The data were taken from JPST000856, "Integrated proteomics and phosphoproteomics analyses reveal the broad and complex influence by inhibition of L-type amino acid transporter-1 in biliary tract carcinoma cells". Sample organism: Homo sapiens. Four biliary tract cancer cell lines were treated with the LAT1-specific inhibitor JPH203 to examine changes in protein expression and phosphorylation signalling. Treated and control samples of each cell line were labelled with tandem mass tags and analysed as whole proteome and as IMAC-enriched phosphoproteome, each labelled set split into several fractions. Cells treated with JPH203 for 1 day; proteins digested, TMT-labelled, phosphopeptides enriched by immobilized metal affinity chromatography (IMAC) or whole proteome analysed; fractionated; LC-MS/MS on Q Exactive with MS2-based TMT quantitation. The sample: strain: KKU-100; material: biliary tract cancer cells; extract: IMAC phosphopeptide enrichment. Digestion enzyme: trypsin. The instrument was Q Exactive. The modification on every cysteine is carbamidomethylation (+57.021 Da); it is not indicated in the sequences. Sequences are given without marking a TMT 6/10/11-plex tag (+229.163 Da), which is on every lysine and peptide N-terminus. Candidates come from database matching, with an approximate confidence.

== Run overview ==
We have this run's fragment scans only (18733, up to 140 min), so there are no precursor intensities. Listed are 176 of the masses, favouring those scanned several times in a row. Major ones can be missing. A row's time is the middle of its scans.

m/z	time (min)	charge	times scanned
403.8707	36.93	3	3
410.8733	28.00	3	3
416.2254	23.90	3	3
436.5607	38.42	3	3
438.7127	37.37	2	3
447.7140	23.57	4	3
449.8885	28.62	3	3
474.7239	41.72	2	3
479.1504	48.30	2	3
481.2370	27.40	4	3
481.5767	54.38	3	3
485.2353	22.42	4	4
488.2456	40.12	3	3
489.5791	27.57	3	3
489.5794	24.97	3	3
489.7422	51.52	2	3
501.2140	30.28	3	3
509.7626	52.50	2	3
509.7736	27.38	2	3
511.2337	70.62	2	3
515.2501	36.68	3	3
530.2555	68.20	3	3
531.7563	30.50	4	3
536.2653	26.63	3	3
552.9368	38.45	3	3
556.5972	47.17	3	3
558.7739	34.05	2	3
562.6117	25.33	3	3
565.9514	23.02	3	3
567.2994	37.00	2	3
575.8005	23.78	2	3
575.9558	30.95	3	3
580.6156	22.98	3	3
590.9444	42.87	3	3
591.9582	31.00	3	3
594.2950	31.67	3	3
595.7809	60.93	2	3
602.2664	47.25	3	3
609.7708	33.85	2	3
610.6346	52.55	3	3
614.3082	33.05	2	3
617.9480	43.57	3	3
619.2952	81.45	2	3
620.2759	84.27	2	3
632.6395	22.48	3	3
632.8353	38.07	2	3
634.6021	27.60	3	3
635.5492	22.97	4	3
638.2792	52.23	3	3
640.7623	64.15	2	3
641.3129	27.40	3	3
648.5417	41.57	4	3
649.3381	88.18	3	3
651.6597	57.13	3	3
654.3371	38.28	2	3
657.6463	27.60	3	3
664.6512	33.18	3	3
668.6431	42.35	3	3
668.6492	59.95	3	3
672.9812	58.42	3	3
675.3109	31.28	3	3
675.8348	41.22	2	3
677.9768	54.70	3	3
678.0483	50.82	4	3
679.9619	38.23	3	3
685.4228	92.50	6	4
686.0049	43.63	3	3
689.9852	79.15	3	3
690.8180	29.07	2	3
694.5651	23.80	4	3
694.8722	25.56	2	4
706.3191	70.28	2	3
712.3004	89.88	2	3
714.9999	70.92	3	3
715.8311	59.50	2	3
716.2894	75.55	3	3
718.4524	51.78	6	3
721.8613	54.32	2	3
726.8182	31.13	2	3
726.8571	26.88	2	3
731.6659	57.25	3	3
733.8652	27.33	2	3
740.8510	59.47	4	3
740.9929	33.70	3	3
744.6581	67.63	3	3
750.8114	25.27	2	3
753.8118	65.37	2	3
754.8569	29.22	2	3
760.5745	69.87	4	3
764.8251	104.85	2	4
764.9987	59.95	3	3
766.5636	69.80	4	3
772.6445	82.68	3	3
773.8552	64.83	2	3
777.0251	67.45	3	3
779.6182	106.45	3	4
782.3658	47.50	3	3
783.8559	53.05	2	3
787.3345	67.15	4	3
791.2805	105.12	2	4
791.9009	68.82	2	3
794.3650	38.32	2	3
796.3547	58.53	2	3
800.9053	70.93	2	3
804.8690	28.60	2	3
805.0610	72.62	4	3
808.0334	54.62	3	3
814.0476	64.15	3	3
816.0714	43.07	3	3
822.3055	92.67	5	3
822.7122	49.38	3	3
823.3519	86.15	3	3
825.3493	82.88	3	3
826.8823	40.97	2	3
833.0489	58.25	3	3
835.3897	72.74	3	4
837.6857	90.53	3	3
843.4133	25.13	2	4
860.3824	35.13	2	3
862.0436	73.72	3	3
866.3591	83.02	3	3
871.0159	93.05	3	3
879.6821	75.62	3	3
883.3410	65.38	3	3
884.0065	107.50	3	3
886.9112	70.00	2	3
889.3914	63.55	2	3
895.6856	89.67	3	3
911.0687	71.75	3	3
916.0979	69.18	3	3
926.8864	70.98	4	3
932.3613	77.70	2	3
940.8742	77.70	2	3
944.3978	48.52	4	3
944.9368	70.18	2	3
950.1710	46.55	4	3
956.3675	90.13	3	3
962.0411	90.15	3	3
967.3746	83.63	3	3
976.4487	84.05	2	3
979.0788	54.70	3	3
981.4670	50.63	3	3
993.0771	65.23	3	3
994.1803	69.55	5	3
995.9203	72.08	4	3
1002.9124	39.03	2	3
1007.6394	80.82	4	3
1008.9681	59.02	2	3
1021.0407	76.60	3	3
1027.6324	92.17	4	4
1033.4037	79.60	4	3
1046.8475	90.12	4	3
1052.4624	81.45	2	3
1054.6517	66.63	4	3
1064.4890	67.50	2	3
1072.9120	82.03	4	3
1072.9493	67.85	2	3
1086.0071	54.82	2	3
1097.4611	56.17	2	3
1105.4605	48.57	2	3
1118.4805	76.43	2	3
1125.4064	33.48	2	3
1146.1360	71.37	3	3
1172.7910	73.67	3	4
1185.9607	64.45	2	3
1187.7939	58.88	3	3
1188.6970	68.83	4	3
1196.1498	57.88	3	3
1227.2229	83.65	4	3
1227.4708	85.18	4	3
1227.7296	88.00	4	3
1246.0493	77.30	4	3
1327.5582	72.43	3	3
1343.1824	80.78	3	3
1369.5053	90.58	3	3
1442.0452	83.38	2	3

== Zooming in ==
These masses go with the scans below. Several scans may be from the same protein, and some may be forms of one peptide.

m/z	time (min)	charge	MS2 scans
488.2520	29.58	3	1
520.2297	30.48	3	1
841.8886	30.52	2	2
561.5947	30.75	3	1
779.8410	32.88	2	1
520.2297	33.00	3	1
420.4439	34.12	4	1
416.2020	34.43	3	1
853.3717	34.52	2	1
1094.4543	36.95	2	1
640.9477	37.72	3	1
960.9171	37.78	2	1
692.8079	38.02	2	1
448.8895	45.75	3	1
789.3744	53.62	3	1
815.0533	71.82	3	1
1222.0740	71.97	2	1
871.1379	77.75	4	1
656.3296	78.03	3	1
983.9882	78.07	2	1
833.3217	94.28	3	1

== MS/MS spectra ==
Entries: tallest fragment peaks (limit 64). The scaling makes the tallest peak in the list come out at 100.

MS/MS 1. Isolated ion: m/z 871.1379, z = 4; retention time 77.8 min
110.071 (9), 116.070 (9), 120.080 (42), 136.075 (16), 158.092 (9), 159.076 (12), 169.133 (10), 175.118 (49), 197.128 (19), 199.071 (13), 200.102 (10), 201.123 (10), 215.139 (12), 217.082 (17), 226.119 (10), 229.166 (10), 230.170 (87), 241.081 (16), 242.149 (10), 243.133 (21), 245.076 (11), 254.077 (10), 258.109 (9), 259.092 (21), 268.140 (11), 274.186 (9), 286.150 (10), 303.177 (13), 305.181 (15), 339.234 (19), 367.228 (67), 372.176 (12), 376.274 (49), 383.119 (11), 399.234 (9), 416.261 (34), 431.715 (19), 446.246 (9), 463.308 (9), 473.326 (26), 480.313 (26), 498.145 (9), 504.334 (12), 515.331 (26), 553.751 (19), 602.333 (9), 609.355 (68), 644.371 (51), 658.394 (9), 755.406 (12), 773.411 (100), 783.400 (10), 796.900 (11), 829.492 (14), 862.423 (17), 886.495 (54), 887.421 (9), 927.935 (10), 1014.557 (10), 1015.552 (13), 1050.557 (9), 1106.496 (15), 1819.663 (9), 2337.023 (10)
Interpreted peaks:
| m/z | ion |
|---|---|
| 175.118 | y1 |
| 303.177 | y2 |
| 416.261 | y3 |
| 515.331 | y4 |
| 644.371 | y5 |
| 773.411 | y6 |
| 886.495 | y7 |
| 1014.557 | y8 |
| 367.228 | b1 |
| 480.313 | b2 |
| 609.355 | b3 |
| 305.181 | b3 2+ |
| 158.092 | y1-NH3 |
| 286.150 | y2-NH3 |
| 399.234 | y3-NH3 |
| 755.406 | y6-H2O |
| 339.234 | a1 |
| 199.071 | internal-ES-H2O |
| 200.102 | internal-AQ |
| 215.139 | internal-LE-CO |
| 217.082 | internal-ES |
| 241.081 | internal-EE-H2O |
| 242.149 | internal-QI |
| 243.133 | internal-LE |
| 245.076 | internal-DE |
| 259.092 | internal-EE |
| 372.176 | internal-IEE |
| 602.333 | internal-DEK |
| 110.071 | H immonium |
| 230.170 | whole tag |
| 1015.552 | y8 isotope |
Peptide matches:
  HLESS(ph)DEDEKM(ox)DEES(ph)AQIEEVLQR as its M+1 isotope 0.35
  HLES(ph)SDEDEKM(ox)DEES(ph)AQIEEVLQR as its M+1 isotope 0.30
  HLES(ph)S(ph)DEDEKM(ox)DEESAQIEEVLQR as its M+1 isotope 0.25
The peaks do not settle the modification site.

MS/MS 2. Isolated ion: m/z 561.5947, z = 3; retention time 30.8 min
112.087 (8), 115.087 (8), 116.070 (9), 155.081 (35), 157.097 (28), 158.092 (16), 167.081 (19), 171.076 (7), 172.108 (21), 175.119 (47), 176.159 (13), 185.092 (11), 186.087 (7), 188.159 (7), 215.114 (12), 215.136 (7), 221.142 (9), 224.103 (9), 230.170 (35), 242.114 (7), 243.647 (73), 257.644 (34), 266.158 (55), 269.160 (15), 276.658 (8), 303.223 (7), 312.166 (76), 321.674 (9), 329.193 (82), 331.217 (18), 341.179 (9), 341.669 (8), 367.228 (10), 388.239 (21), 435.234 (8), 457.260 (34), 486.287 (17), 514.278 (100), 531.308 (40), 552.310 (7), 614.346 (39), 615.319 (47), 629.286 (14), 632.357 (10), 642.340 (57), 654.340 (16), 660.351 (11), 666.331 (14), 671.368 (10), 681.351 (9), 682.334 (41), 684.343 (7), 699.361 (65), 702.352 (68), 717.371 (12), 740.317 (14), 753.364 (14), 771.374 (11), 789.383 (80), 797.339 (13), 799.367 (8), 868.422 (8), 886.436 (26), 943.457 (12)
Interpreted peaks:
| m/z | ion |
|---|---|
| 175.119 | y1 |
| 329.193 | y3 |
| 514.278 | y5 |
| 615.319 | y6 |
| 702.352 | y7 |
| 789.383 | y8 |
| 886.436 | y9 |
| 943.457 | y10 |
| 331.217 | b1 |
| 388.239 | b2 |
| 740.317 | b5 |
| 797.339 | b6 |
| 158.092 | y1-NH3 |
| 215.114 | y2-NH3 |
| 312.166 | y3-NH3 |
| 684.343 | y7-H2O |
| 771.374 | y8-H2O |
| 868.422 | y9-H2O |
| 642.340 | b5-H3PO4 |
| 699.361 | b6-H3PO4 |
| 303.223 | a1 |
| 155.081 | internal-GP |
| 157.097 | internal-PS-CO |
| 167.081 | internal-PS-H2O |
| 185.092 | internal-PS |
| 186.087 | internal-GQ |
| 224.103 | internal-GPS-H2O |
| 242.114 | internal-GPS |
| 112.087 | R-NH3 immonium |
| 230.170 | whole tag |
Peptide matches:
  TGS(ph)GQGPSSTGQPGR 0.99

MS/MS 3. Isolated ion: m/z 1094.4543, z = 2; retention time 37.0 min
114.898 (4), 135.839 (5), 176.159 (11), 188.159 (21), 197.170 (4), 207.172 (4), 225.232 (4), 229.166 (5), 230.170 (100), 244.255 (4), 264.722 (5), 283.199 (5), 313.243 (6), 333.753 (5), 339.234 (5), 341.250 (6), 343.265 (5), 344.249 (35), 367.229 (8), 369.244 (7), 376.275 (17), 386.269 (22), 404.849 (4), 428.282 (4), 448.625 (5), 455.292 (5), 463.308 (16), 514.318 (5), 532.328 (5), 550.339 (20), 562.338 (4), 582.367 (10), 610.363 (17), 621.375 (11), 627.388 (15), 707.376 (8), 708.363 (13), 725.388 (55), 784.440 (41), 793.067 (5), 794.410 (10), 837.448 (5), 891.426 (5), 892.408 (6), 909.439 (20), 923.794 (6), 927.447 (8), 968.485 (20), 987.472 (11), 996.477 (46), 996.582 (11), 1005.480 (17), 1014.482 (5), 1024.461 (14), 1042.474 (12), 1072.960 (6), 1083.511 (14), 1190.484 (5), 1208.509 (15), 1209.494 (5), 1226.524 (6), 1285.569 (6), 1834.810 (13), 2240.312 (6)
Interpreted peaks:
| m/z | ion |
|---|---|
| 376.275 | y1 |
| 463.308 | y2 |
| 550.339 | y3 |
| 621.375 | y4 |
| 784.440 | y5 |
| 386.269 | b1 |
| 610.363 | b3 |
| 725.388 | b4 |
| 532.328 | y3-H2O |
| 968.485 | y7-H3PO4 |
| 1083.511 | y8-H3PO4 |
| 455.292 | b2-H2O |
| 707.376 | b4-H2O |
| 708.363 | b4-NH3 |
| 794.410 | b5-H3PO4 |
| 909.439 | b6-H3PO4 |
| 1024.461 | b7-H3PO4 |
| 582.367 | a3 |
| 230.170 | whole tag |
Peptide matches:
  RSHDS(ph)DDS(ph)DYASSK 0.95

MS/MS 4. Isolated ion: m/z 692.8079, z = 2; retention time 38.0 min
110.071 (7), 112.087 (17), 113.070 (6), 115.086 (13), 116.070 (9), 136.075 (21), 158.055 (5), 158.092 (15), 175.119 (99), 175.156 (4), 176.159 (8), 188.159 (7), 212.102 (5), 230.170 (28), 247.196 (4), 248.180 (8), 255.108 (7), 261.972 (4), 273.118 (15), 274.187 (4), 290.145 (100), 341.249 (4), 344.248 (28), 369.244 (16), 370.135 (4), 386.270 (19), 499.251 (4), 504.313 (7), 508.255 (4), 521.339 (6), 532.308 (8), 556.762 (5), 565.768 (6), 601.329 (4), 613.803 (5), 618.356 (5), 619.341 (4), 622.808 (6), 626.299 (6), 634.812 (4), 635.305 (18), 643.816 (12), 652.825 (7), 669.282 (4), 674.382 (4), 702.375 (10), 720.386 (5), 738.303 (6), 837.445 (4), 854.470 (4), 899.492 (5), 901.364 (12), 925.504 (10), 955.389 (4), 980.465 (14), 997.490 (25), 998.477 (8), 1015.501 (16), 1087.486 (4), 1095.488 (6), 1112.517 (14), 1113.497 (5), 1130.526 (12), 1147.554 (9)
Interpreted peaks:
| m/z | ion |
|---|---|
| 175.119 | y1 |
| 290.145 | y2 |
| 669.282 | y5 |
| 386.270 | b1 |
| 158.092 | y1-NH3 |
| 273.118 | y2-NH3 |
| 738.303 | y6-H3PO4 |
| 901.364 | y7-H3PO4 |
| 532.308 | b2-NH3 |
| 618.356 | b3-H3PO4 |
| 997.490 | b6-H3PO4 |
| 499.251 | b6-H3PO4 2+ |
| 1112.517 | b7-H3PO4 |
| 556.762 | b7-H3PO4 2+ |
| 521.339 | a2 |
| 643.816 | p-H3PO4 2+ |
| 112.087 | R-NH3 immonium |
| 136.075 | Y immonium |
| 230.170 | whole tag |
Peptide matches:
  RYS(ph)TYDDR 0.95

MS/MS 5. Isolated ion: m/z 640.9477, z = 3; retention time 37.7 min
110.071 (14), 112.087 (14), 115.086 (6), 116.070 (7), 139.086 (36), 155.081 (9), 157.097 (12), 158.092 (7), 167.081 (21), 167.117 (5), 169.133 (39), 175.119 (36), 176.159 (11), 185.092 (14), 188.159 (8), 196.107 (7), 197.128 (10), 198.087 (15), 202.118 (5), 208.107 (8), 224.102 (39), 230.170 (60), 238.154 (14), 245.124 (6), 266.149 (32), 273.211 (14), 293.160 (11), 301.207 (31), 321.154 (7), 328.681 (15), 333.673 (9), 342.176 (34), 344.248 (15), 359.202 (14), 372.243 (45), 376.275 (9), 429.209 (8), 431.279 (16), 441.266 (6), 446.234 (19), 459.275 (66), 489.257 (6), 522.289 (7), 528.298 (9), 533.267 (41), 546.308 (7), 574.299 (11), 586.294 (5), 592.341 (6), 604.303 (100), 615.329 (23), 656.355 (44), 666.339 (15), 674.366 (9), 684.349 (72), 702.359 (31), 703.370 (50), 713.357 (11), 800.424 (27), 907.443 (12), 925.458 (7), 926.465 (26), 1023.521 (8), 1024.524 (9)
Interpreted peaks:
| m/z | ion |
|---|---|
| 175.119 | y1 |
| 359.202 | y3 |
| 446.234 | y4 |
| 533.267 | y5 |
| 604.303 | y6 |
| 703.370 | y7 |
| 800.424 | y8 |
| 301.207 | b1 |
| 372.243 | b2 |
| 459.275 | b3 |
| 546.308 | b4 |
| 158.092 | y1-NH3 |
| 245.124 | y2-NH3 |
| 342.176 | y3-NH3 |
| 429.209 | y4-NH3 |
| 586.294 | y6-H2O |
| 926.465 | y10-H3PO4 |
| 1023.521 | y11-H3PO4 |
| 441.266 | b3-H2O |
| 528.298 | b4-H2O |
| 615.329 | b5-H2O |
| 702.359 | b6-H3PO4 |
| 273.211 | a1 |
| 344.248 | a2 |
| 431.279 | a3 |
| 155.081 | internal-PG |
| 157.097 | internal-SP-CO |
| 167.081 | internal-SP-H2O |
| 169.133 | internal-PV-CO |
| 185.092 | internal-SP |
| 197.128 | internal-PV |
| 112.087 | R-NH3 immonium |
| 230.170 | whole tag |
| 1024.524 | y11-H3PO4 isotope |
Peptide matches:
  AASSSS(ph)PGS(ph)PVASSPSR 0.65
  AASSS(ph)SPGS(ph)PVASSPSR 0.30
The peaks do not settle the modification site.

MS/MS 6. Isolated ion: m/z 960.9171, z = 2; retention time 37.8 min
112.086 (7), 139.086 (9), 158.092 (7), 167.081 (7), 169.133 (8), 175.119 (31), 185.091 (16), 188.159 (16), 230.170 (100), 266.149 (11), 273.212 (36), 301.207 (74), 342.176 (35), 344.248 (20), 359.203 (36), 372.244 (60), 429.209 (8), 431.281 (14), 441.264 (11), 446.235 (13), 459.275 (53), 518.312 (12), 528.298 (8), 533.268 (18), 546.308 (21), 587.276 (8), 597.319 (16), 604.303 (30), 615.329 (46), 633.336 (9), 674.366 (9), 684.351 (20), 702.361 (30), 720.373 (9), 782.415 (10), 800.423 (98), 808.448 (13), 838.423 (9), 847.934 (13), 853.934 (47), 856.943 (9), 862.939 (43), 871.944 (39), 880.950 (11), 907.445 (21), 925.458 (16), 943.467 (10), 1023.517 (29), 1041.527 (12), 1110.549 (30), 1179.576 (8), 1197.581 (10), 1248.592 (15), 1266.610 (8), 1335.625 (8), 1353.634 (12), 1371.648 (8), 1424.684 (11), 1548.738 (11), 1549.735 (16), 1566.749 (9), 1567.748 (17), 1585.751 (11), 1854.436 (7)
Interpreted peaks:
| m/z | ion |
|---|---|
| 175.119 | y1 |
| 359.203 | y3 |
| 446.235 | y4 |
| 533.268 | y5 |
| 604.303 | y6 |
| 800.423 | y8 |
| 301.207 | b1 |
| 372.244 | b2 |
| 459.275 | b3 |
| 546.308 | b4 |
| 633.336 | b5 |
| 158.092 | y1-NH3 |
| 342.176 | y3-NH3 |
| 429.209 | y4-NH3 |
| 587.276 | y6-NH3 |
| 782.415 | y8-H2O |
| 1023.517 | y11-H3PO4 |
| 441.264 | b3-H2O |
| 528.298 | b4-H2O |
| 615.329 | b5-H2O |
| 702.361 | b6-H3PO4 |
| 273.212 | a1 |
| 344.248 | a2 |
| 431.281 | a3 |
| 518.312 | a4 |
| 167.081 | internal-SP-H2O |
| 185.091 | internal-SP |
| 112.086 | R-NH3 immonium |
| 230.170 | whole tag |
Peptide matches:
  AASSSS(ph)PGS(ph)PVASSPSR 0.60
  AASSS(ph)SPGS(ph)PVASSPSR 0.35
The peaks do not settle the modification site.

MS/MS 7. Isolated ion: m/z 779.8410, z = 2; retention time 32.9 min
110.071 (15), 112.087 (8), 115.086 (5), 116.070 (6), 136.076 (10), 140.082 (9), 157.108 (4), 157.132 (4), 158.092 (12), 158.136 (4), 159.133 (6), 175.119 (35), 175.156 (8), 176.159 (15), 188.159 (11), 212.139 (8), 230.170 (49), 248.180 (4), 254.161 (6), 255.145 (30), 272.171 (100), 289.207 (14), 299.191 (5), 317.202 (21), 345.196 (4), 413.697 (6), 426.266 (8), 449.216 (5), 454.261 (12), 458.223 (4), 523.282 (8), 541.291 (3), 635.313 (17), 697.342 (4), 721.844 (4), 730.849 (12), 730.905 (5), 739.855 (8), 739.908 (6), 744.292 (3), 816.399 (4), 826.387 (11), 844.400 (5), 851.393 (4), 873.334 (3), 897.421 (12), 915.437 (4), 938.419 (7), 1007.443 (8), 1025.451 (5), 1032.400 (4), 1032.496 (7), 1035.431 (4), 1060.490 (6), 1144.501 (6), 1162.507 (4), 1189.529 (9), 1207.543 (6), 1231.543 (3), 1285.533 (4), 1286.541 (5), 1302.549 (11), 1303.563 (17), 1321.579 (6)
Interpreted peaks:
| m/z | ion |
|---|---|
| 175.119 | y1 |
| 272.171 | y2 |
| 635.313 | y5 |
| 851.393 | y7 |
| 938.419 | y8 |
| 317.202 | b1 |
| 454.261 | b2 |
| 157.108 | y1-H2O |
| 158.092 | y1-NH3 |
| 254.161 | y2-H2O |
| 255.145 | y2-NH3 |
| 1007.443 | y9-H3PO4 |
| 1144.501 | y10-H3PO4 |
| 523.282 | b3-H3PO4 |
| 697.342 | b5-H3PO4 |
| 826.387 | b6-H3PO4 |
| 413.697 | b6-H3PO4 2+ |
| 897.421 | b7-H3PO4 |
| 449.216 | b7-H3PO4 2+ |
| 1060.490 | b8-H3PO4 |
| 1189.529 | b9-H3PO4 |
| 289.207 | a1 |
| 426.266 | a2 |
| 730.849 | p-H3PO4 2+ |
| 110.071 | H immonium |
| 112.087 | R-NH3 immonium |
| 136.076 | Y immonium |
| 230.170 | whole tag |
Peptide matches:
  SHS(ph)SSEAYEPR 0.85
  SHSS(ph)SEAYEPR 0.10
The peaks do not settle the modification site.

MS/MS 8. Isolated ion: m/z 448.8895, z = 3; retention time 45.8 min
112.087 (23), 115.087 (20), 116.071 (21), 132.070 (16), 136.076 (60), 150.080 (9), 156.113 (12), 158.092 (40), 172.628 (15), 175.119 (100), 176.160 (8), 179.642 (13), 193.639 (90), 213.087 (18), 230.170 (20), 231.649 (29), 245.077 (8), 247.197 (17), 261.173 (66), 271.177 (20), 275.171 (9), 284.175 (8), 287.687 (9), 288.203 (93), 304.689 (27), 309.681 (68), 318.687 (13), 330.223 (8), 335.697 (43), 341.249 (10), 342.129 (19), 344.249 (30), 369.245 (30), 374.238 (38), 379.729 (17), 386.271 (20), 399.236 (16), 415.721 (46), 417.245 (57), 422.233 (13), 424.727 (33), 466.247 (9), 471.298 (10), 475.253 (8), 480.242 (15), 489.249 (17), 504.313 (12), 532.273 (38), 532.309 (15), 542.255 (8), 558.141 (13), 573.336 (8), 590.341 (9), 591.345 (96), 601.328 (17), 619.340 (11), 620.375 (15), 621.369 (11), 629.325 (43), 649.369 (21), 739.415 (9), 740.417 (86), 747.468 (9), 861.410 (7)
Interpreted peaks:
| m/z | ion |
|---|---|
| 175.119 | y1 |
| 288.203 | y2 |
| 417.245 | y3 |
| 532.273 | y4 |
| 629.325 | y5 |
| 386.271 | b1 |
| 193.639 | b1 2+ |
| 275.171 | b2 2+ |
| 158.092 | y1-NH3 |
| 271.177 | y2-NH3 |
| 399.236 | y3-H2O |
| 861.410 | y7-H3PO4 |
| 532.309 | b2-NH3 |
| 309.681 | b3-H3PO4 2+ |
| 415.721 | b5-H3PO4 2+ |
| 480.242 | b6-H3PO4 2+ |
| 213.087 | internal-PD |
| 245.077 | internal-DE |
| 342.129 | internal-PDE |
| 112.087 | R-NH3 immonium |
| 136.076 | Y immonium |
| 230.170 | whole tag |
Peptide matches:
  RYS(ph)PDELR 0.99

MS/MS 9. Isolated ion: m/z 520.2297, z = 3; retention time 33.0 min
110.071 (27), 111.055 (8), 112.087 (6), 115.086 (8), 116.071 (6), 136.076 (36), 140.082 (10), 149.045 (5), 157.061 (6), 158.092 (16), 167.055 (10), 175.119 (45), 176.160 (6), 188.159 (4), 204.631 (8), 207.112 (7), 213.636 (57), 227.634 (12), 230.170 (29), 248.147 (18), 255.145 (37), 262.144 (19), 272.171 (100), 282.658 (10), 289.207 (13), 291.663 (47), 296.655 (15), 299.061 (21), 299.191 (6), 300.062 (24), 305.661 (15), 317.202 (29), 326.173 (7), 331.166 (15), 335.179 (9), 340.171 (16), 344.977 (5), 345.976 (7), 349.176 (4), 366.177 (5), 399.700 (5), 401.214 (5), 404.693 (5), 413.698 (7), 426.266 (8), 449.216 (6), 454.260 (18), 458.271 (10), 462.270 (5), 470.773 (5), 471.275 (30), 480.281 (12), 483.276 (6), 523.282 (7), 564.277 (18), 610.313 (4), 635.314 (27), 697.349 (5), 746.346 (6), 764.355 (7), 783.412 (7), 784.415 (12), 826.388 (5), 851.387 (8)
The same neutral mass as scan 7, in a different charge state and at about the same time. The peaks in common include scan 7's b1, b2, y1, y2, y5 and y7.
Interpreted peaks:
| m/z | ion |
|---|---|
| 175.119 | y1 |
| 272.171 | y2 |
| 401.214 | y3 |
| 564.277 | y4 |
| 635.314 | y5 |
| 764.355 | y6 |
| 851.387 | y7 |
| 317.202 | b1 |
| 454.260 | b2 |
| 227.634 | b2 2+ |
| 158.092 | y1-NH3 |
| 255.145 | y2-NH3 |
| 746.346 | y6-H2O |
| 523.282 | b3-H3PO4 |
| 262.144 | b3-H3PO4 2+ |
| 610.313 | b4-H3PO4 |
| 305.661 | b4-H3PO4 2+ |
| 697.349 | b5-H3PO4 |
| 349.176 | b5-H3PO4 2+ |
| 826.388 | b6-H3PO4 |
| 413.698 | b6-H3PO4 2+ |
| 449.216 | b7-H3PO4 2+ |
| 289.207 | a1 |
| 426.266 | a2 |
| 110.071 | H immonium |
| 112.087 | R-NH3 immonium |
| 136.076 | Y immonium |
| 230.170 | whole tag |
Peptide matches:
  SHS(ph)SSEAYEPR 0.95

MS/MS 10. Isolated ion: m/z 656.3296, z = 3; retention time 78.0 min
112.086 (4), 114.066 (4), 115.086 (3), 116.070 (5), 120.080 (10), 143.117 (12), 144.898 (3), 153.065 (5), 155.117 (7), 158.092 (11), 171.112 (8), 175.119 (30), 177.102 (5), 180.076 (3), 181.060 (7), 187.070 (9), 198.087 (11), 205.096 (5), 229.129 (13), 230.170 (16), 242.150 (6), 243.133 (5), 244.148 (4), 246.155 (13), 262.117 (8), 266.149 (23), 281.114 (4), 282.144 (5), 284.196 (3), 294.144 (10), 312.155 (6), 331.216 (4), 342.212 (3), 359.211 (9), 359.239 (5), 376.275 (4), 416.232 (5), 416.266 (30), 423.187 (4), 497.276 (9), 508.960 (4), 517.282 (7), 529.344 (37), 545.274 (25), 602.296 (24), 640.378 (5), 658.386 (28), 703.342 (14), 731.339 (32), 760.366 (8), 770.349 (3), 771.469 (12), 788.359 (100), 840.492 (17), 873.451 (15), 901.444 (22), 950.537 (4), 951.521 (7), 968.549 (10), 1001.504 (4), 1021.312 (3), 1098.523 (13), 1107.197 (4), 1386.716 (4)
Interpreted peaks:
| m/z | ion |
|---|---|
| 175.119 | y1 |
| 246.155 | y2 |
| 359.239 | y3 |
| 529.344 | y5 |
| 658.386 | y6 |
| 771.469 | y7 |
| 359.211 | b1 |
| 416.232 | b2 |
| 545.274 | b3 |
| 602.296 | b4 |
| 731.339 | b5 |
| 788.359 | b6 |
| 901.444 | b7 |
| 158.092 | y1-NH3 |
| 229.129 | y2-NH3 |
| 342.212 | y3-NH3 |
| 640.378 | y6-H2O |
| 840.492 | y8-H3PO4 |
| 968.549 | y9-H3PO4 |
| 703.342 | y13-NH3 2+ |
| 770.349 | b6-H2O |
| 1098.523 | b9-H3PO4 |
| 331.216 | a1 |
| 517.282 | a3 |
| 760.366 | a6 |
| 873.451 | a7 |
| 143.117 | internal-GL-CO |
| 171.112 | internal-GL |
| 187.070 | internal-GE |
| 242.150 | internal-LQ |
| 243.133 | internal-LE |
| 284.196 | internal-IGI |
| 112.086 | R-NH3 immonium |
| 230.170 | whole tag |
Peptide matches:
  EGEGEGLQS(ph)LEIGIAR 0.99

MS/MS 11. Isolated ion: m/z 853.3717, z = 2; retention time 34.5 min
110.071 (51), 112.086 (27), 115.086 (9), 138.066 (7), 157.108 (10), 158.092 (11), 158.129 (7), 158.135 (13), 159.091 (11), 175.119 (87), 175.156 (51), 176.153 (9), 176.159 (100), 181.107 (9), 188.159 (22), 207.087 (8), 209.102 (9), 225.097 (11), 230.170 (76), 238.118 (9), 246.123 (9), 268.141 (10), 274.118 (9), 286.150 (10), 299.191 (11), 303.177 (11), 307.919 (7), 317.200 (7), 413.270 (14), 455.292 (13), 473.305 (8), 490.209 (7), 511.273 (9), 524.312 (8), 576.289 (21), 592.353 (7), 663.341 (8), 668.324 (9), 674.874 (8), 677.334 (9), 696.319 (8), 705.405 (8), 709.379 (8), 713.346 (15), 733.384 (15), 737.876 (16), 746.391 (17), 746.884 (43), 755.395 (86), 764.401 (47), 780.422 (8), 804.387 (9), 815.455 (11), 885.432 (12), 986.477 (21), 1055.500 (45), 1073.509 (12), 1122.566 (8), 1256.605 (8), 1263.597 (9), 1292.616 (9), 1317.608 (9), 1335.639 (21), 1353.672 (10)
Interpreted peaks:
| m/z | ion |
|---|---|
| 175.119 | y1 |
| 303.177 | y2 |
| 576.289 | y4 |
| 713.346 | y5 |
| 885.432 | y7 |
| 986.477 | y8 |
| 157.108 | y1-H2O |
| 158.092 | y1-NH3 |
| 286.150 | y2-NH3 |
| 696.319 | y5-NH3 |
| 1055.500 | y9-H3PO4 |
| 455.292 | b2-H3PO4 |
| 804.387 | p-H3PO4 2+ |
| 110.071 | H immonium |
| 112.086 | R-NH3 immonium |
| 159.091 | W immonium |
| 230.170 | whole tag |
Peptide matches:
  S(ph)RS(ph)TTAHSWQR 0.85
  S(ph)RST(ph)TAHSWQR 0.05
The peaks do not settle the modification site.

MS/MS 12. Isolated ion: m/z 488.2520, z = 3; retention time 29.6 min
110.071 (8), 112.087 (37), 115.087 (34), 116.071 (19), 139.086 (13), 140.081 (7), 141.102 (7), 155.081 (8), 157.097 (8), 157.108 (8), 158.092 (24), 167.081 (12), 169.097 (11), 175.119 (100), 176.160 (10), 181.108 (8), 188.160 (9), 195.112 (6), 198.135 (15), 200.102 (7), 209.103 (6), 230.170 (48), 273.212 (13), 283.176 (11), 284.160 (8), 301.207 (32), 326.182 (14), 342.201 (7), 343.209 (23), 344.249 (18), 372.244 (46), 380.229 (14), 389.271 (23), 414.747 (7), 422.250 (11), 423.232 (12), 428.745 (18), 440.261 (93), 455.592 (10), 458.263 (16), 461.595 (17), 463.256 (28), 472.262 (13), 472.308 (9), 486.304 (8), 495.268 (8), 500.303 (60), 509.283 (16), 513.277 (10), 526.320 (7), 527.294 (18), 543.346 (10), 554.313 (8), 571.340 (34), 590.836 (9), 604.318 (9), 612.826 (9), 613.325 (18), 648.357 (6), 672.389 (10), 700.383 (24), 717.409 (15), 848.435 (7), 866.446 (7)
Interpreted peaks:
| m/z | ion |
|---|---|
| 175.119 | y1 |
| 343.209 | y3 |
| 440.261 | y4 |
| 301.207 | b1 |
| 372.244 | b2 |
| 500.303 | b3 |
| 571.340 | b4 |
| 700.383 | b5 |
| 428.745 | b6 2+ |
| 157.108 | y1-H2O |
| 158.092 | y1-NH3 |
| 326.182 | y3-NH3 |
| 422.250 | y4-H2O |
| 423.232 | y4-NH3 |
| 509.283 | y5-H3PO4 |
| 554.313 | b4-NH3 |
| 463.256 | b7-H3PO4 2+ |
| 273.212 | a1 |
| 344.249 | a2 |
| 472.308 | a3 |
| 543.346 | a4 |
| 672.389 | a5 |
| 455.592 | p-H3PO4 3+ |
| 141.102 | internal-PA-CO |
| 169.097 | internal-PA |
| 195.112 | internal-PP |
| 200.102 | internal-AQ |
| 112.087 | R-NH3 immonium |
| 230.170 | whole tag |
Peptide matches:
  AAQAERS(ph)PPAR 0.99

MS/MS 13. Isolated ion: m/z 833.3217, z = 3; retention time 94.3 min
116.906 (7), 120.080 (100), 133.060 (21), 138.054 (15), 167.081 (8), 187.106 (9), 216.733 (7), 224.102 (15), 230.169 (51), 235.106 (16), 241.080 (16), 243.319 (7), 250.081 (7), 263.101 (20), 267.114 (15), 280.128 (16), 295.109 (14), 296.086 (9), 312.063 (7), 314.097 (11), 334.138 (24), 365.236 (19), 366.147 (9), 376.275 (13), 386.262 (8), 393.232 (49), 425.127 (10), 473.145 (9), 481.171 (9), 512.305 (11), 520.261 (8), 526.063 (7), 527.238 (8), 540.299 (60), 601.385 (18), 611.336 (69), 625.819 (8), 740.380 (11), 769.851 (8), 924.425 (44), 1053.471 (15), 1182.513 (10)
Interpreted peaks:
| m/z | ion |
|---|---|
| 133.060 | y1 |
| 280.128 | y2 |
| 393.232 | b1 |
| 540.299 | b2 |
| 611.336 | b3 |
| 740.380 | b4 |
| 263.101 | y2-NH3 |
| 481.171 | y4-NH3 |
| 924.425 | b6-H3PO4 |
| 1053.471 | b7-H3PO4 |
| 1182.513 | b8-H3PO4 |
| 365.236 | a1 |
| 512.305 | a2 |
| 267.114 | internal-M(ox)F-CO |
| 295.109 | internal-M(ox)F |
| 334.138 | internal-DFA |
| 366.147 | internal-FAM(ox) |
| 120.080 | F immonium |
| 230.169 | whole tag |
Peptide matches:
  YFAES(ph)DEEEDDVDFAM(ox)FN 0.99

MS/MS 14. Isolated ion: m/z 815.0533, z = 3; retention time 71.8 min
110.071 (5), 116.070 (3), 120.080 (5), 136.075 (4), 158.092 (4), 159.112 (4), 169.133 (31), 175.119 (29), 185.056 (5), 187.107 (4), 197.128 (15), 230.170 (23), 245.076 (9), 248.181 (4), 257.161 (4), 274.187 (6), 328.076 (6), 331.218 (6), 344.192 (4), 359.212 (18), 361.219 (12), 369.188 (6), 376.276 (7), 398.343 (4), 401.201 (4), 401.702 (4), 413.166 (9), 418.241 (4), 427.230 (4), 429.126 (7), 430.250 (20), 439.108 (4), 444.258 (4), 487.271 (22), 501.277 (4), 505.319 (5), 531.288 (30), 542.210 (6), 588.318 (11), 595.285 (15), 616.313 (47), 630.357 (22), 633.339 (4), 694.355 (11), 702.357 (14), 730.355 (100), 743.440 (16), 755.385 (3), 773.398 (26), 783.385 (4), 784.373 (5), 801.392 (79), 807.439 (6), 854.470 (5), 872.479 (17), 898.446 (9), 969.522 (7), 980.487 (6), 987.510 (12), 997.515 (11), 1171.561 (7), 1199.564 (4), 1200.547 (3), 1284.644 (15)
Interpreted peaks:
| m/z | ion |
|---|---|
| 175.119 | y1 |
| 274.187 | y2 |
| 361.219 | y3 |
| 595.285 | y5 |
| 694.355 | y6 |
| 807.439 | y7 |
| 359.212 | b1 |
| 430.250 | b2 |
| 487.271 | b3 |
| 616.313 | b4 |
| 730.355 | b5 |
| 801.392 | b6 |
| 898.446 | b7 |
| 997.515 | b8 |
| 158.092 | y1-NH3 |
| 257.161 | y2-NH3 |
| 344.192 | y3-NH3 |
| 444.258 | y4-CH4SO |
| 531.288 | y5-CH4SO |
| 630.357 | y6-CH4SO |
| 743.440 | y7-CH4SO |
| 872.479 | y8-CH4SO |
| 987.510 | y9-CH4SO |
| 783.385 | b6-H2O |
| 784.373 | b6-NH3 |
| 980.487 | b8-NH3 |
| 331.218 | a1 |
| 588.318 | a4 |
| 702.357 | a5 |
| 773.398 | a6 |
| 969.522 | a8 |
| 159.112 | internal-VS-CO |
| 169.133 | internal-PV-CO |
| 187.107 | internal-VS |
| 197.128 | internal-PV |
| 245.076 | internal-DE |
| 230.170 | whole tag |
Peptide matches:
  EAGENAPVLS(ph)DDELVSM(ox)SVR 0.90

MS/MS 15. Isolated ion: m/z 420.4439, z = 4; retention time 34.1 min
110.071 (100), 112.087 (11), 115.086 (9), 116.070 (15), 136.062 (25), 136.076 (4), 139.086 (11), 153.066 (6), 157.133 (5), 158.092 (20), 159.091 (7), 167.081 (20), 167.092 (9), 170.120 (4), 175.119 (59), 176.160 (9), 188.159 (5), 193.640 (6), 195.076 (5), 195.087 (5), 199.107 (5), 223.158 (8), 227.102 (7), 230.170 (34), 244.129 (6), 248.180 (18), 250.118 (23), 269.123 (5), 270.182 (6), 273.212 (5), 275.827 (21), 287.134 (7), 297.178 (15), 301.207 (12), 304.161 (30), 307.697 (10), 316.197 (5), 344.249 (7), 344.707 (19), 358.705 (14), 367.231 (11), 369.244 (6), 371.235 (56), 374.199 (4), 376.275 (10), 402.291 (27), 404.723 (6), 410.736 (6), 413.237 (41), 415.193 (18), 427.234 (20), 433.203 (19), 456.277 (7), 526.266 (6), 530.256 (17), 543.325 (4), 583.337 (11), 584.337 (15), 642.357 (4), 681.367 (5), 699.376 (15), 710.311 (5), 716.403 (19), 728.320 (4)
Interpreted peaks:
| m/z | ion |
|---|---|
| 175.119 | y1 |
| 304.161 | y2 |
| 433.203 | y3 |
| 530.256 | y4 |
| 193.640 | b1 2+ |
| 716.403 | b4 |
| 358.705 | b4 2+ |
| 427.234 | b5 2+ |
| 158.092 | y1-NH3 |
| 287.134 | y2-NH3 |
| 415.193 | y3-H2O |
| 728.320 | y6-H3PO4 |
| 456.277 | b2-NH3 |
| 642.357 | b3-NH3 |
| 699.376 | b4-NH3 |
| 526.266 | b7-H3PO4 2+ |
| 167.092 | internal-GH-CO |
| 195.087 | internal-GH |
| 199.107 | internal-PE-CO |
| 227.102 | internal-PE |
| 110.071 | H immonium |
| 112.087 | R-NH3 immonium |
| 159.091 | W immonium |
| 230.170 | whole tag |
Peptide matches:
  RSWGHES(ph)PEER 0.99

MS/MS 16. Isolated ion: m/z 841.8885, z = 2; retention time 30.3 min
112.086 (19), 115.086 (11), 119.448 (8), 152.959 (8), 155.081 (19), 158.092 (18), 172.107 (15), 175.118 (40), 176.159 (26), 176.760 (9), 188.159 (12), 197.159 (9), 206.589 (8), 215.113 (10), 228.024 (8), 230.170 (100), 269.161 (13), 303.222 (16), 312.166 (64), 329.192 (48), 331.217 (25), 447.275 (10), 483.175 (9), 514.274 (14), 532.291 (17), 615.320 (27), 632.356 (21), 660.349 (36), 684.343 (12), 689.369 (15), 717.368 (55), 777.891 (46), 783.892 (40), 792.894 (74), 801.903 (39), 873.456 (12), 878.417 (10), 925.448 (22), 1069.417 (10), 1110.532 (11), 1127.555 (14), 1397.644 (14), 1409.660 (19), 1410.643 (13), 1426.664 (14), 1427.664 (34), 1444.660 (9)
The same neutral mass as scan 2, in a different charge state and at about the same time. A modification may sit on another residue here, which would move the fragments between the two sites. Shared peaks include that scan's b1, y1, y3, y5 and y6.
Interpreted peaks:
| m/z | ion |
|---|---|
| 175.118 | y1 |
| 329.192 | y3 |
| 514.274 | y5 |
| 615.320 | y6 |
| 331.217 | b1 |
| 532.291 | b4 |
| 660.349 | b5 |
| 717.368 | b6 |
| 158.092 | y1-NH3 |
| 215.113 | y2-NH3 |
| 312.166 | y3-NH3 |
| 684.343 | y7-H3PO4 |
| 925.448 | y10-H3PO4 |
| 1110.532 | y12-H3PO4 |
| 303.222 | a1 |
| 447.275 | a3 |
| 632.356 | a5 |
| 792.894 | p-H3PO4 2+ |
| 155.081 | internal-GP |
| 112.086 | R-NH3 immonium |
| 230.170 | whole tag |
Peptide matches:
  TGSGQGPSS(ph)TGQPGR 0.80
  TGSGQGPS(ph)STGQPGR 0.15
  TGSGQGPSST(ph)GQPGR 0.05
The peaks do not settle the modification site.

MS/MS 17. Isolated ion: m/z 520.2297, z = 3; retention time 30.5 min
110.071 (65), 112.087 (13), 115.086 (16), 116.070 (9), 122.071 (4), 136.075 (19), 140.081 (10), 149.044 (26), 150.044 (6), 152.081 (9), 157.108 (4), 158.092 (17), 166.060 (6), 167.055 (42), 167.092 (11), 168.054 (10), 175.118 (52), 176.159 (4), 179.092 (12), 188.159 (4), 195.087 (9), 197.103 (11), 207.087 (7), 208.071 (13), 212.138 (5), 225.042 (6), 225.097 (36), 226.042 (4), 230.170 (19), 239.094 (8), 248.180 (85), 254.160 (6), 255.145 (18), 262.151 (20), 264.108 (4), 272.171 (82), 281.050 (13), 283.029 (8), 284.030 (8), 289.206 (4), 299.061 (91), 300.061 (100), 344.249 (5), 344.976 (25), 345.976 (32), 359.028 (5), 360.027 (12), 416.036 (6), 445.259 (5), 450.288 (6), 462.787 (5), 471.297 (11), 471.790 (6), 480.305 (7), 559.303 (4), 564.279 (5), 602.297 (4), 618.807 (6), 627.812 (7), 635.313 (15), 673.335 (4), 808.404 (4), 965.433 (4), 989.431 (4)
Interpreted peaks:
| m/z | ion |
|---|---|
| 175.118 | y1 |
| 272.171 | y2 |
| 564.279 | y4 |
| 635.313 | y5 |
| 157.108 | y1-H2O |
| 158.092 | y1-NH3 |
| 254.160 | y2-H2O |
| 255.145 | y2-NH3 |
| 110.071 | H immonium |
| 112.087 | R-NH3 immonium |
| 136.075 | Y immonium |
| 230.170 | whole tag |
Peptide matches:
  S(ph)HSSSEAYEPR 0.45
  SHS(ph)SSEAYEPR 0.30
  SHSSS(ph)EAYEPR 0.05
  SHSS(ph)SEAYEPR 0.05
The peaks do not settle the modification site.

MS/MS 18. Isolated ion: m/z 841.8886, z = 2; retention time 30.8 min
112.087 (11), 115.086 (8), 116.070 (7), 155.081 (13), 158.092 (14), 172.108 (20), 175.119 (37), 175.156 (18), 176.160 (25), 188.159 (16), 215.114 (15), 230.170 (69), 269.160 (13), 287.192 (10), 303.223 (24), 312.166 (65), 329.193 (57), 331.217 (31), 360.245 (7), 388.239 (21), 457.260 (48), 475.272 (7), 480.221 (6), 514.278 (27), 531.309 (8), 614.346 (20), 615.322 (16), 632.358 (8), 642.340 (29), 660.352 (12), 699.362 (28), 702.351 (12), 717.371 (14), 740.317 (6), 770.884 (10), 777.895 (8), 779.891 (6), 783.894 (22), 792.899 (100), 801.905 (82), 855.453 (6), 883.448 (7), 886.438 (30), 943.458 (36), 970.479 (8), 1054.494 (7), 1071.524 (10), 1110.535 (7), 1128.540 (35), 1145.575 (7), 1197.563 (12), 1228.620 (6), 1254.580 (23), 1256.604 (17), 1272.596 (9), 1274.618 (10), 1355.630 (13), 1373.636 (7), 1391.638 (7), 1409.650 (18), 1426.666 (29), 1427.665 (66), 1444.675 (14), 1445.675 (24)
Same neutral mass as scan 2, at another charge and at about the same time. Shared peaks include that scan's b5, y1, y3, y5, y6, y7, y9 and y10.
Interpreted peaks:
| m/z | ion |
|---|---|
| 175.119 | y1 |
| 329.193 | y3 |
| 514.278 | y5 |
| 615.322 | y6 |
| 702.351 | y7 |
| 886.438 | y9 |
| 943.458 | y10 |
| 1071.524 | y11 |
| 1128.540 | y12 |
| 331.217 | b1 |
| 388.239 | b2 |
| 740.317 | b5 |
| 158.092 | y1-NH3 |
| 215.114 | y2-NH3 |
| 312.166 | y3-NH3 |
| 1054.494 | y11-NH3 |
| 1110.535 | y12-H2O |
| 1197.563 | y13-H3PO4 |
| 1254.580 | y14-H3PO4 |
| 642.340 | b5-H3PO4 |
| 699.362 | b6-H3PO4 |
| 883.448 | b8-H3PO4 |
| 970.479 | b9-H3PO4 |
| 1256.604 | b12-H3PO4 |
| 303.223 | a1 |
| 360.245 | a2 |
| 792.899 | p-H3PO4 2+ |
| 155.081 | internal-GP |
| 112.087 | R-NH3 immonium |
| 230.170 | whole tag |
Peptide matches:
  TGS(ph)GQGPSSTGQPGR 0.99

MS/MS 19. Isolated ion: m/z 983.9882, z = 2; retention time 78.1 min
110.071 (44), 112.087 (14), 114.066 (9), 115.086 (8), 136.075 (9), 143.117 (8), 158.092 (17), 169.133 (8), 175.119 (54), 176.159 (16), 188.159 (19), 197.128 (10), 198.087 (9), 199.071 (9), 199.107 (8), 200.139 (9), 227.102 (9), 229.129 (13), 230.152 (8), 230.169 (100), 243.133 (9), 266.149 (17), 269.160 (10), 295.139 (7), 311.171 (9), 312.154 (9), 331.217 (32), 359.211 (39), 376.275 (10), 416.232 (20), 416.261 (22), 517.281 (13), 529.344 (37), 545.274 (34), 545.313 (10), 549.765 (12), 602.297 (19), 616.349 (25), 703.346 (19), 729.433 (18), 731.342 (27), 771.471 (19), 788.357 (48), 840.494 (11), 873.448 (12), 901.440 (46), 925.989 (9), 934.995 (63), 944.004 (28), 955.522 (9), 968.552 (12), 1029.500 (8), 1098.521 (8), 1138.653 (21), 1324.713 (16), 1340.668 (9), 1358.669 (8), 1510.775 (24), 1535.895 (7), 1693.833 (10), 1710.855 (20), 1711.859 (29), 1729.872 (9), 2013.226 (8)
Same neutral mass as scan 10, in a different charge state and at about the same time. Shared peaks include scan 10's b3, b4, b5, b6, b7, y1, y5 and y7.
Interpreted peaks:
| m/z | ion |
|---|---|
| 175.119 | y1 |
| 416.261 | y4 |
| 529.344 | y5 |
| 771.471 | y7 |
| 359.211 | b1 |
| 416.232 | b2 |
| 545.274 | b3 |
| 602.297 | b4 |
| 731.342 | b5 |
| 788.357 | b6 |
| 901.440 | b7 |
| 1029.500 | b8 |
| 158.092 | y1-NH3 |
| 229.129 | y2-NH3 |
| 840.494 | y8-H3PO4 |
| 968.552 | y9-H3PO4 |
| 1138.653 | y11-H3PO4 |
| 1324.713 | y13-H3PO4 |
| 703.346 | y13-NH3 2+ |
| 1098.521 | b9-H3PO4 |
| 331.217 | a1 |
| 517.281 | a3 |
| 873.448 | a7 |
| 934.995 | p-H3PO4 2+ |
| 243.133 | internal-LE |
| 112.087 | R-NH3 immonium |
| 230.169 | whole tag |
Peptide matches:
  EGEGEGLQS(ph)LEIGIAR 0.99

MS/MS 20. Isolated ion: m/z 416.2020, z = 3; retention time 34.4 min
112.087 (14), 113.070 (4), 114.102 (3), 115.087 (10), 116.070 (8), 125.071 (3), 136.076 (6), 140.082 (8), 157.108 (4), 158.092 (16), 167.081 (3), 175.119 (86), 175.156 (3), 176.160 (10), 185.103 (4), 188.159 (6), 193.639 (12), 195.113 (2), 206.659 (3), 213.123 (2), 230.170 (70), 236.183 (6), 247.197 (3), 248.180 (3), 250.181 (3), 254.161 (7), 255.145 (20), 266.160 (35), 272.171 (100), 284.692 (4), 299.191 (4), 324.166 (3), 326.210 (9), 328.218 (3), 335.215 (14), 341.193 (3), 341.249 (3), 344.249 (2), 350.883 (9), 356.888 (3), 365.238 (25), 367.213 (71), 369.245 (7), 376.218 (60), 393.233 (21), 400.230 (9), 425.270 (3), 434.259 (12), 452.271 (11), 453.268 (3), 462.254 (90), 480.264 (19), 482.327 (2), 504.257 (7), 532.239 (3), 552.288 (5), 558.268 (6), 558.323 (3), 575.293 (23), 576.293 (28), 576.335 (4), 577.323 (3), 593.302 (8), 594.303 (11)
Interpreted peaks:
| m/z | ion |
|---|---|
| 175.119 | y1 |
| 272.171 | y2 |
| 400.230 | y3 |
| 193.639 | b1 2+ |
| 250.181 | b2 2+ |
| 157.108 | y1-H2O |
| 158.092 | y1-NH3 |
| 254.161 | y2-H2O |
| 255.145 | y2-NH3 |
| 482.327 | b2-NH3 |
| 284.692 | b3-H3PO4 2+ |
| 112.087 | R-NH3 immonium |
| 230.170 | whole tag |
Peptide matches:
  RLS(ph)T(ph)QPR 0.60
  RLS(ph)T(ph)PQR 0.15
  something else 0.25
The order of two neighbouring residues is in doubt.

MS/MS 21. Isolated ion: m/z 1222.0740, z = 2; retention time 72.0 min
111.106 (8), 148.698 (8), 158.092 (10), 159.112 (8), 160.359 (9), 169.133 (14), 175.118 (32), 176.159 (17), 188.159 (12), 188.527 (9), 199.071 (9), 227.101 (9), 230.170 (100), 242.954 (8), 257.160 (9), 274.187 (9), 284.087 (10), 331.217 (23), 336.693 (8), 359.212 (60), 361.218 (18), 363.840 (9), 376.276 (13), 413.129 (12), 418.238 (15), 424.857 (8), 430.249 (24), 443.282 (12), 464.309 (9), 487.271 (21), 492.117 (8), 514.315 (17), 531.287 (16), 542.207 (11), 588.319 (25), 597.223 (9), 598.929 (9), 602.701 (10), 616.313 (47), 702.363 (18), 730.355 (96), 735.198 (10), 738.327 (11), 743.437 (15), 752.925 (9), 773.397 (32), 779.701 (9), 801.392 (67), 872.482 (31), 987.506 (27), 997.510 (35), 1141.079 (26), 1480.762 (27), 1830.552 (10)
The same neutral mass as scan 14, in a different charge state and at about the same time. Shared peaks include that scan's b3, b4, b5, b6, b8, y1, y2 and y3.
Interpreted peaks:
| m/z | ion |
|---|---|
| 175.118 | y1 |
| 274.187 | y2 |
| 361.218 | y3 |
| 359.212 | b1 |
| 430.249 | b2 |
| 487.271 | b3 |
| 616.313 | b4 |
| 730.355 | b5 |
| 801.392 | b6 |
| 997.510 | b8 |
| 158.092 | y1-NH3 |
| 257.160 | y2-NH3 |
| 531.287 | y5-CH4SO |
| 743.437 | y7-CH4SO |
| 872.482 | y8-CH4SO |
| 987.506 | y9-CH4SO |
| 331.217 | a1 |
| 588.319 | a4 |
| 702.363 | a5 |
| 773.397 | a6 |
| 230.170 | whole tag |
Peptide matches:
  EAGENAPVLS(ph)DDELVSM(ox)SVR 0.60
  EAGENAPVLSDDELVS(ph)M(ox)SVR 0.25
  something else 0.15
The peaks do not settle the modification site.

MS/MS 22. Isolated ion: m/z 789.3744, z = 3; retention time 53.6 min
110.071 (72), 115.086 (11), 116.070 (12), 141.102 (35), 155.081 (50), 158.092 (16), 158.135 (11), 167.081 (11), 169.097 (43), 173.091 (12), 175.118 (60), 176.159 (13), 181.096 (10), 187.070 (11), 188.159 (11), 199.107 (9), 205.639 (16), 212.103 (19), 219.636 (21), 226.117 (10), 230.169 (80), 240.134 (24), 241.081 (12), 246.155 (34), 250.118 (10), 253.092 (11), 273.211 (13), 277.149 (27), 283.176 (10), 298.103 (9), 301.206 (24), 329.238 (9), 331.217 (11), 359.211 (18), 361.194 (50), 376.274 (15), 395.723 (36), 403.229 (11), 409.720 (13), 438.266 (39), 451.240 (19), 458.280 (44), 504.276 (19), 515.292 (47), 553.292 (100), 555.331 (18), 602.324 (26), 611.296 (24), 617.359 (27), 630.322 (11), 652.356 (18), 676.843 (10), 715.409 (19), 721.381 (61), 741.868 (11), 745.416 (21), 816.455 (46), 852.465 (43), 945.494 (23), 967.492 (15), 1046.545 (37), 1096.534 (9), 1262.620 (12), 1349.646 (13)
Interpreted peaks:
| m/z | ion |
|---|---|
| 175.118 | y1 |
| 403.229 | y3 |
| 504.276 | y4 |
| 617.359 | y5 |
| 745.416 | y6 |
| 816.455 | y7 |
| 945.494 | y8 |
| 1046.545 | y9 |
| 1262.620 | y11 |
| 1349.646 | y12 |
| 301.206 | b1 |
| 438.266 | b2 |
| 219.636 | b2 2+ |
| 553.292 | b3 |
| 277.149 | b3 2+ |
| 652.356 | b4 |
| 158.092 | y1-NH3 |
| 721.381 | b5-H3PO4 |
| 361.194 | b5-H3PO4 2+ |
| 409.720 | b6-H3PO4 2+ |
| 273.211 | a1 |
| 181.096 | internal-PT-H2O |
| 199.107 | internal-PT |
| 253.092 | internal-HD |
| 110.071 | H immonium |
| 230.169 | whole tag |
Peptide matches:
  AHDVS(ph)PTSTDTEAQLTVER 0.99

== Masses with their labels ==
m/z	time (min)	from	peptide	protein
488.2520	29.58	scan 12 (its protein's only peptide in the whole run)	AAQAERS(ph)PPAR	ZNF445 (rests on one peptide)
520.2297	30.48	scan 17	S(ph)HSSSEAYEPR (site uncertain)	AHNAK2
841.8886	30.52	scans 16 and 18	TGS(ph)GQGPSSTGQPGR	AHNAK2
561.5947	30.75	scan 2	TGS(ph)GQGPSSTGQPGR	AHNAK2
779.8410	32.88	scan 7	SHS(ph)SSEAYEPR (site uncertain)	AHNAK2
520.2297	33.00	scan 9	SHS(ph)SSEAYEPR	AHNAK2
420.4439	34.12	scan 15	RSWGHES(ph)PEER	GPATCH8
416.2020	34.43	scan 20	RLS(ph)T(ph)QPR (uncertain)	-
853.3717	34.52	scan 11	S(ph)RS(ph)TTAHSWQR (site uncertain)	GPATCH8
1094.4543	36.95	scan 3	RSHDS(ph)DDS(ph)DYASSK	GPATCH8
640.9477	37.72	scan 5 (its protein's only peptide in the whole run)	AASSSS(ph)PGS(ph)PVASSPSR (site uncertain)	GBF1 (rests on one peptide)
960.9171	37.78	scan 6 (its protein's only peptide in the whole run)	AASSSS(ph)PGS(ph)PVASSPSR (site uncertain)	GBF1 (rests on one peptide)
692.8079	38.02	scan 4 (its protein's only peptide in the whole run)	RYS(ph)TYDDR	TNFAIP1 (rests on one peptide)
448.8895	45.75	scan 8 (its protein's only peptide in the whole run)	RYS(ph)PDELR	PHF10 (rests on one peptide)
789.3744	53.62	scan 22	AHDVS(ph)PTSTDTEAQLTVER	AHNAK2
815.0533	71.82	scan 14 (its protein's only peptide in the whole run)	EAGENAPVLS(ph)DDELVSM(ox)SVR	MAFK (rests on one peptide)
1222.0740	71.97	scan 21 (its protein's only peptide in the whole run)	EAGENAPVLS(ph)DDELVSM(ox)SVR (site uncertain)	MAFK (rests on one peptide)
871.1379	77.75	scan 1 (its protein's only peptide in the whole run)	HLESS(ph)DEDEKM(ox)DEES(ph)AQIEEVLQR as its M+1 isotope (site uncertain)	UTRN (rests on one peptide)
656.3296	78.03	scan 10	EGEGEGLQS(ph)LEIGIAR	AHNAK2
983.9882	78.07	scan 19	EGEGEGLQS(ph)LEIGIAR	AHNAK2
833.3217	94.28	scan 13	YFAES(ph)DEEEDDVDFAM(ox)FN	TOP2B

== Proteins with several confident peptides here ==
- Scans 2, 7, 9, 10, 16, 17, 18, 19 and 22: 4 peptides of Protein AHNAK2 (AHNAK2, Q8IVF2). These scans cover residues 278-288, 290-308, 330-344 and 449-464 of its 5795 residues.
- Scans 3, 11 and 15: 3 peptides of G patch domain-containing protein 8 (GPATCH8, Q9UKJ3). These scans cover residues 907-920, 974-984 and 1008-1018 of its 1502 residues.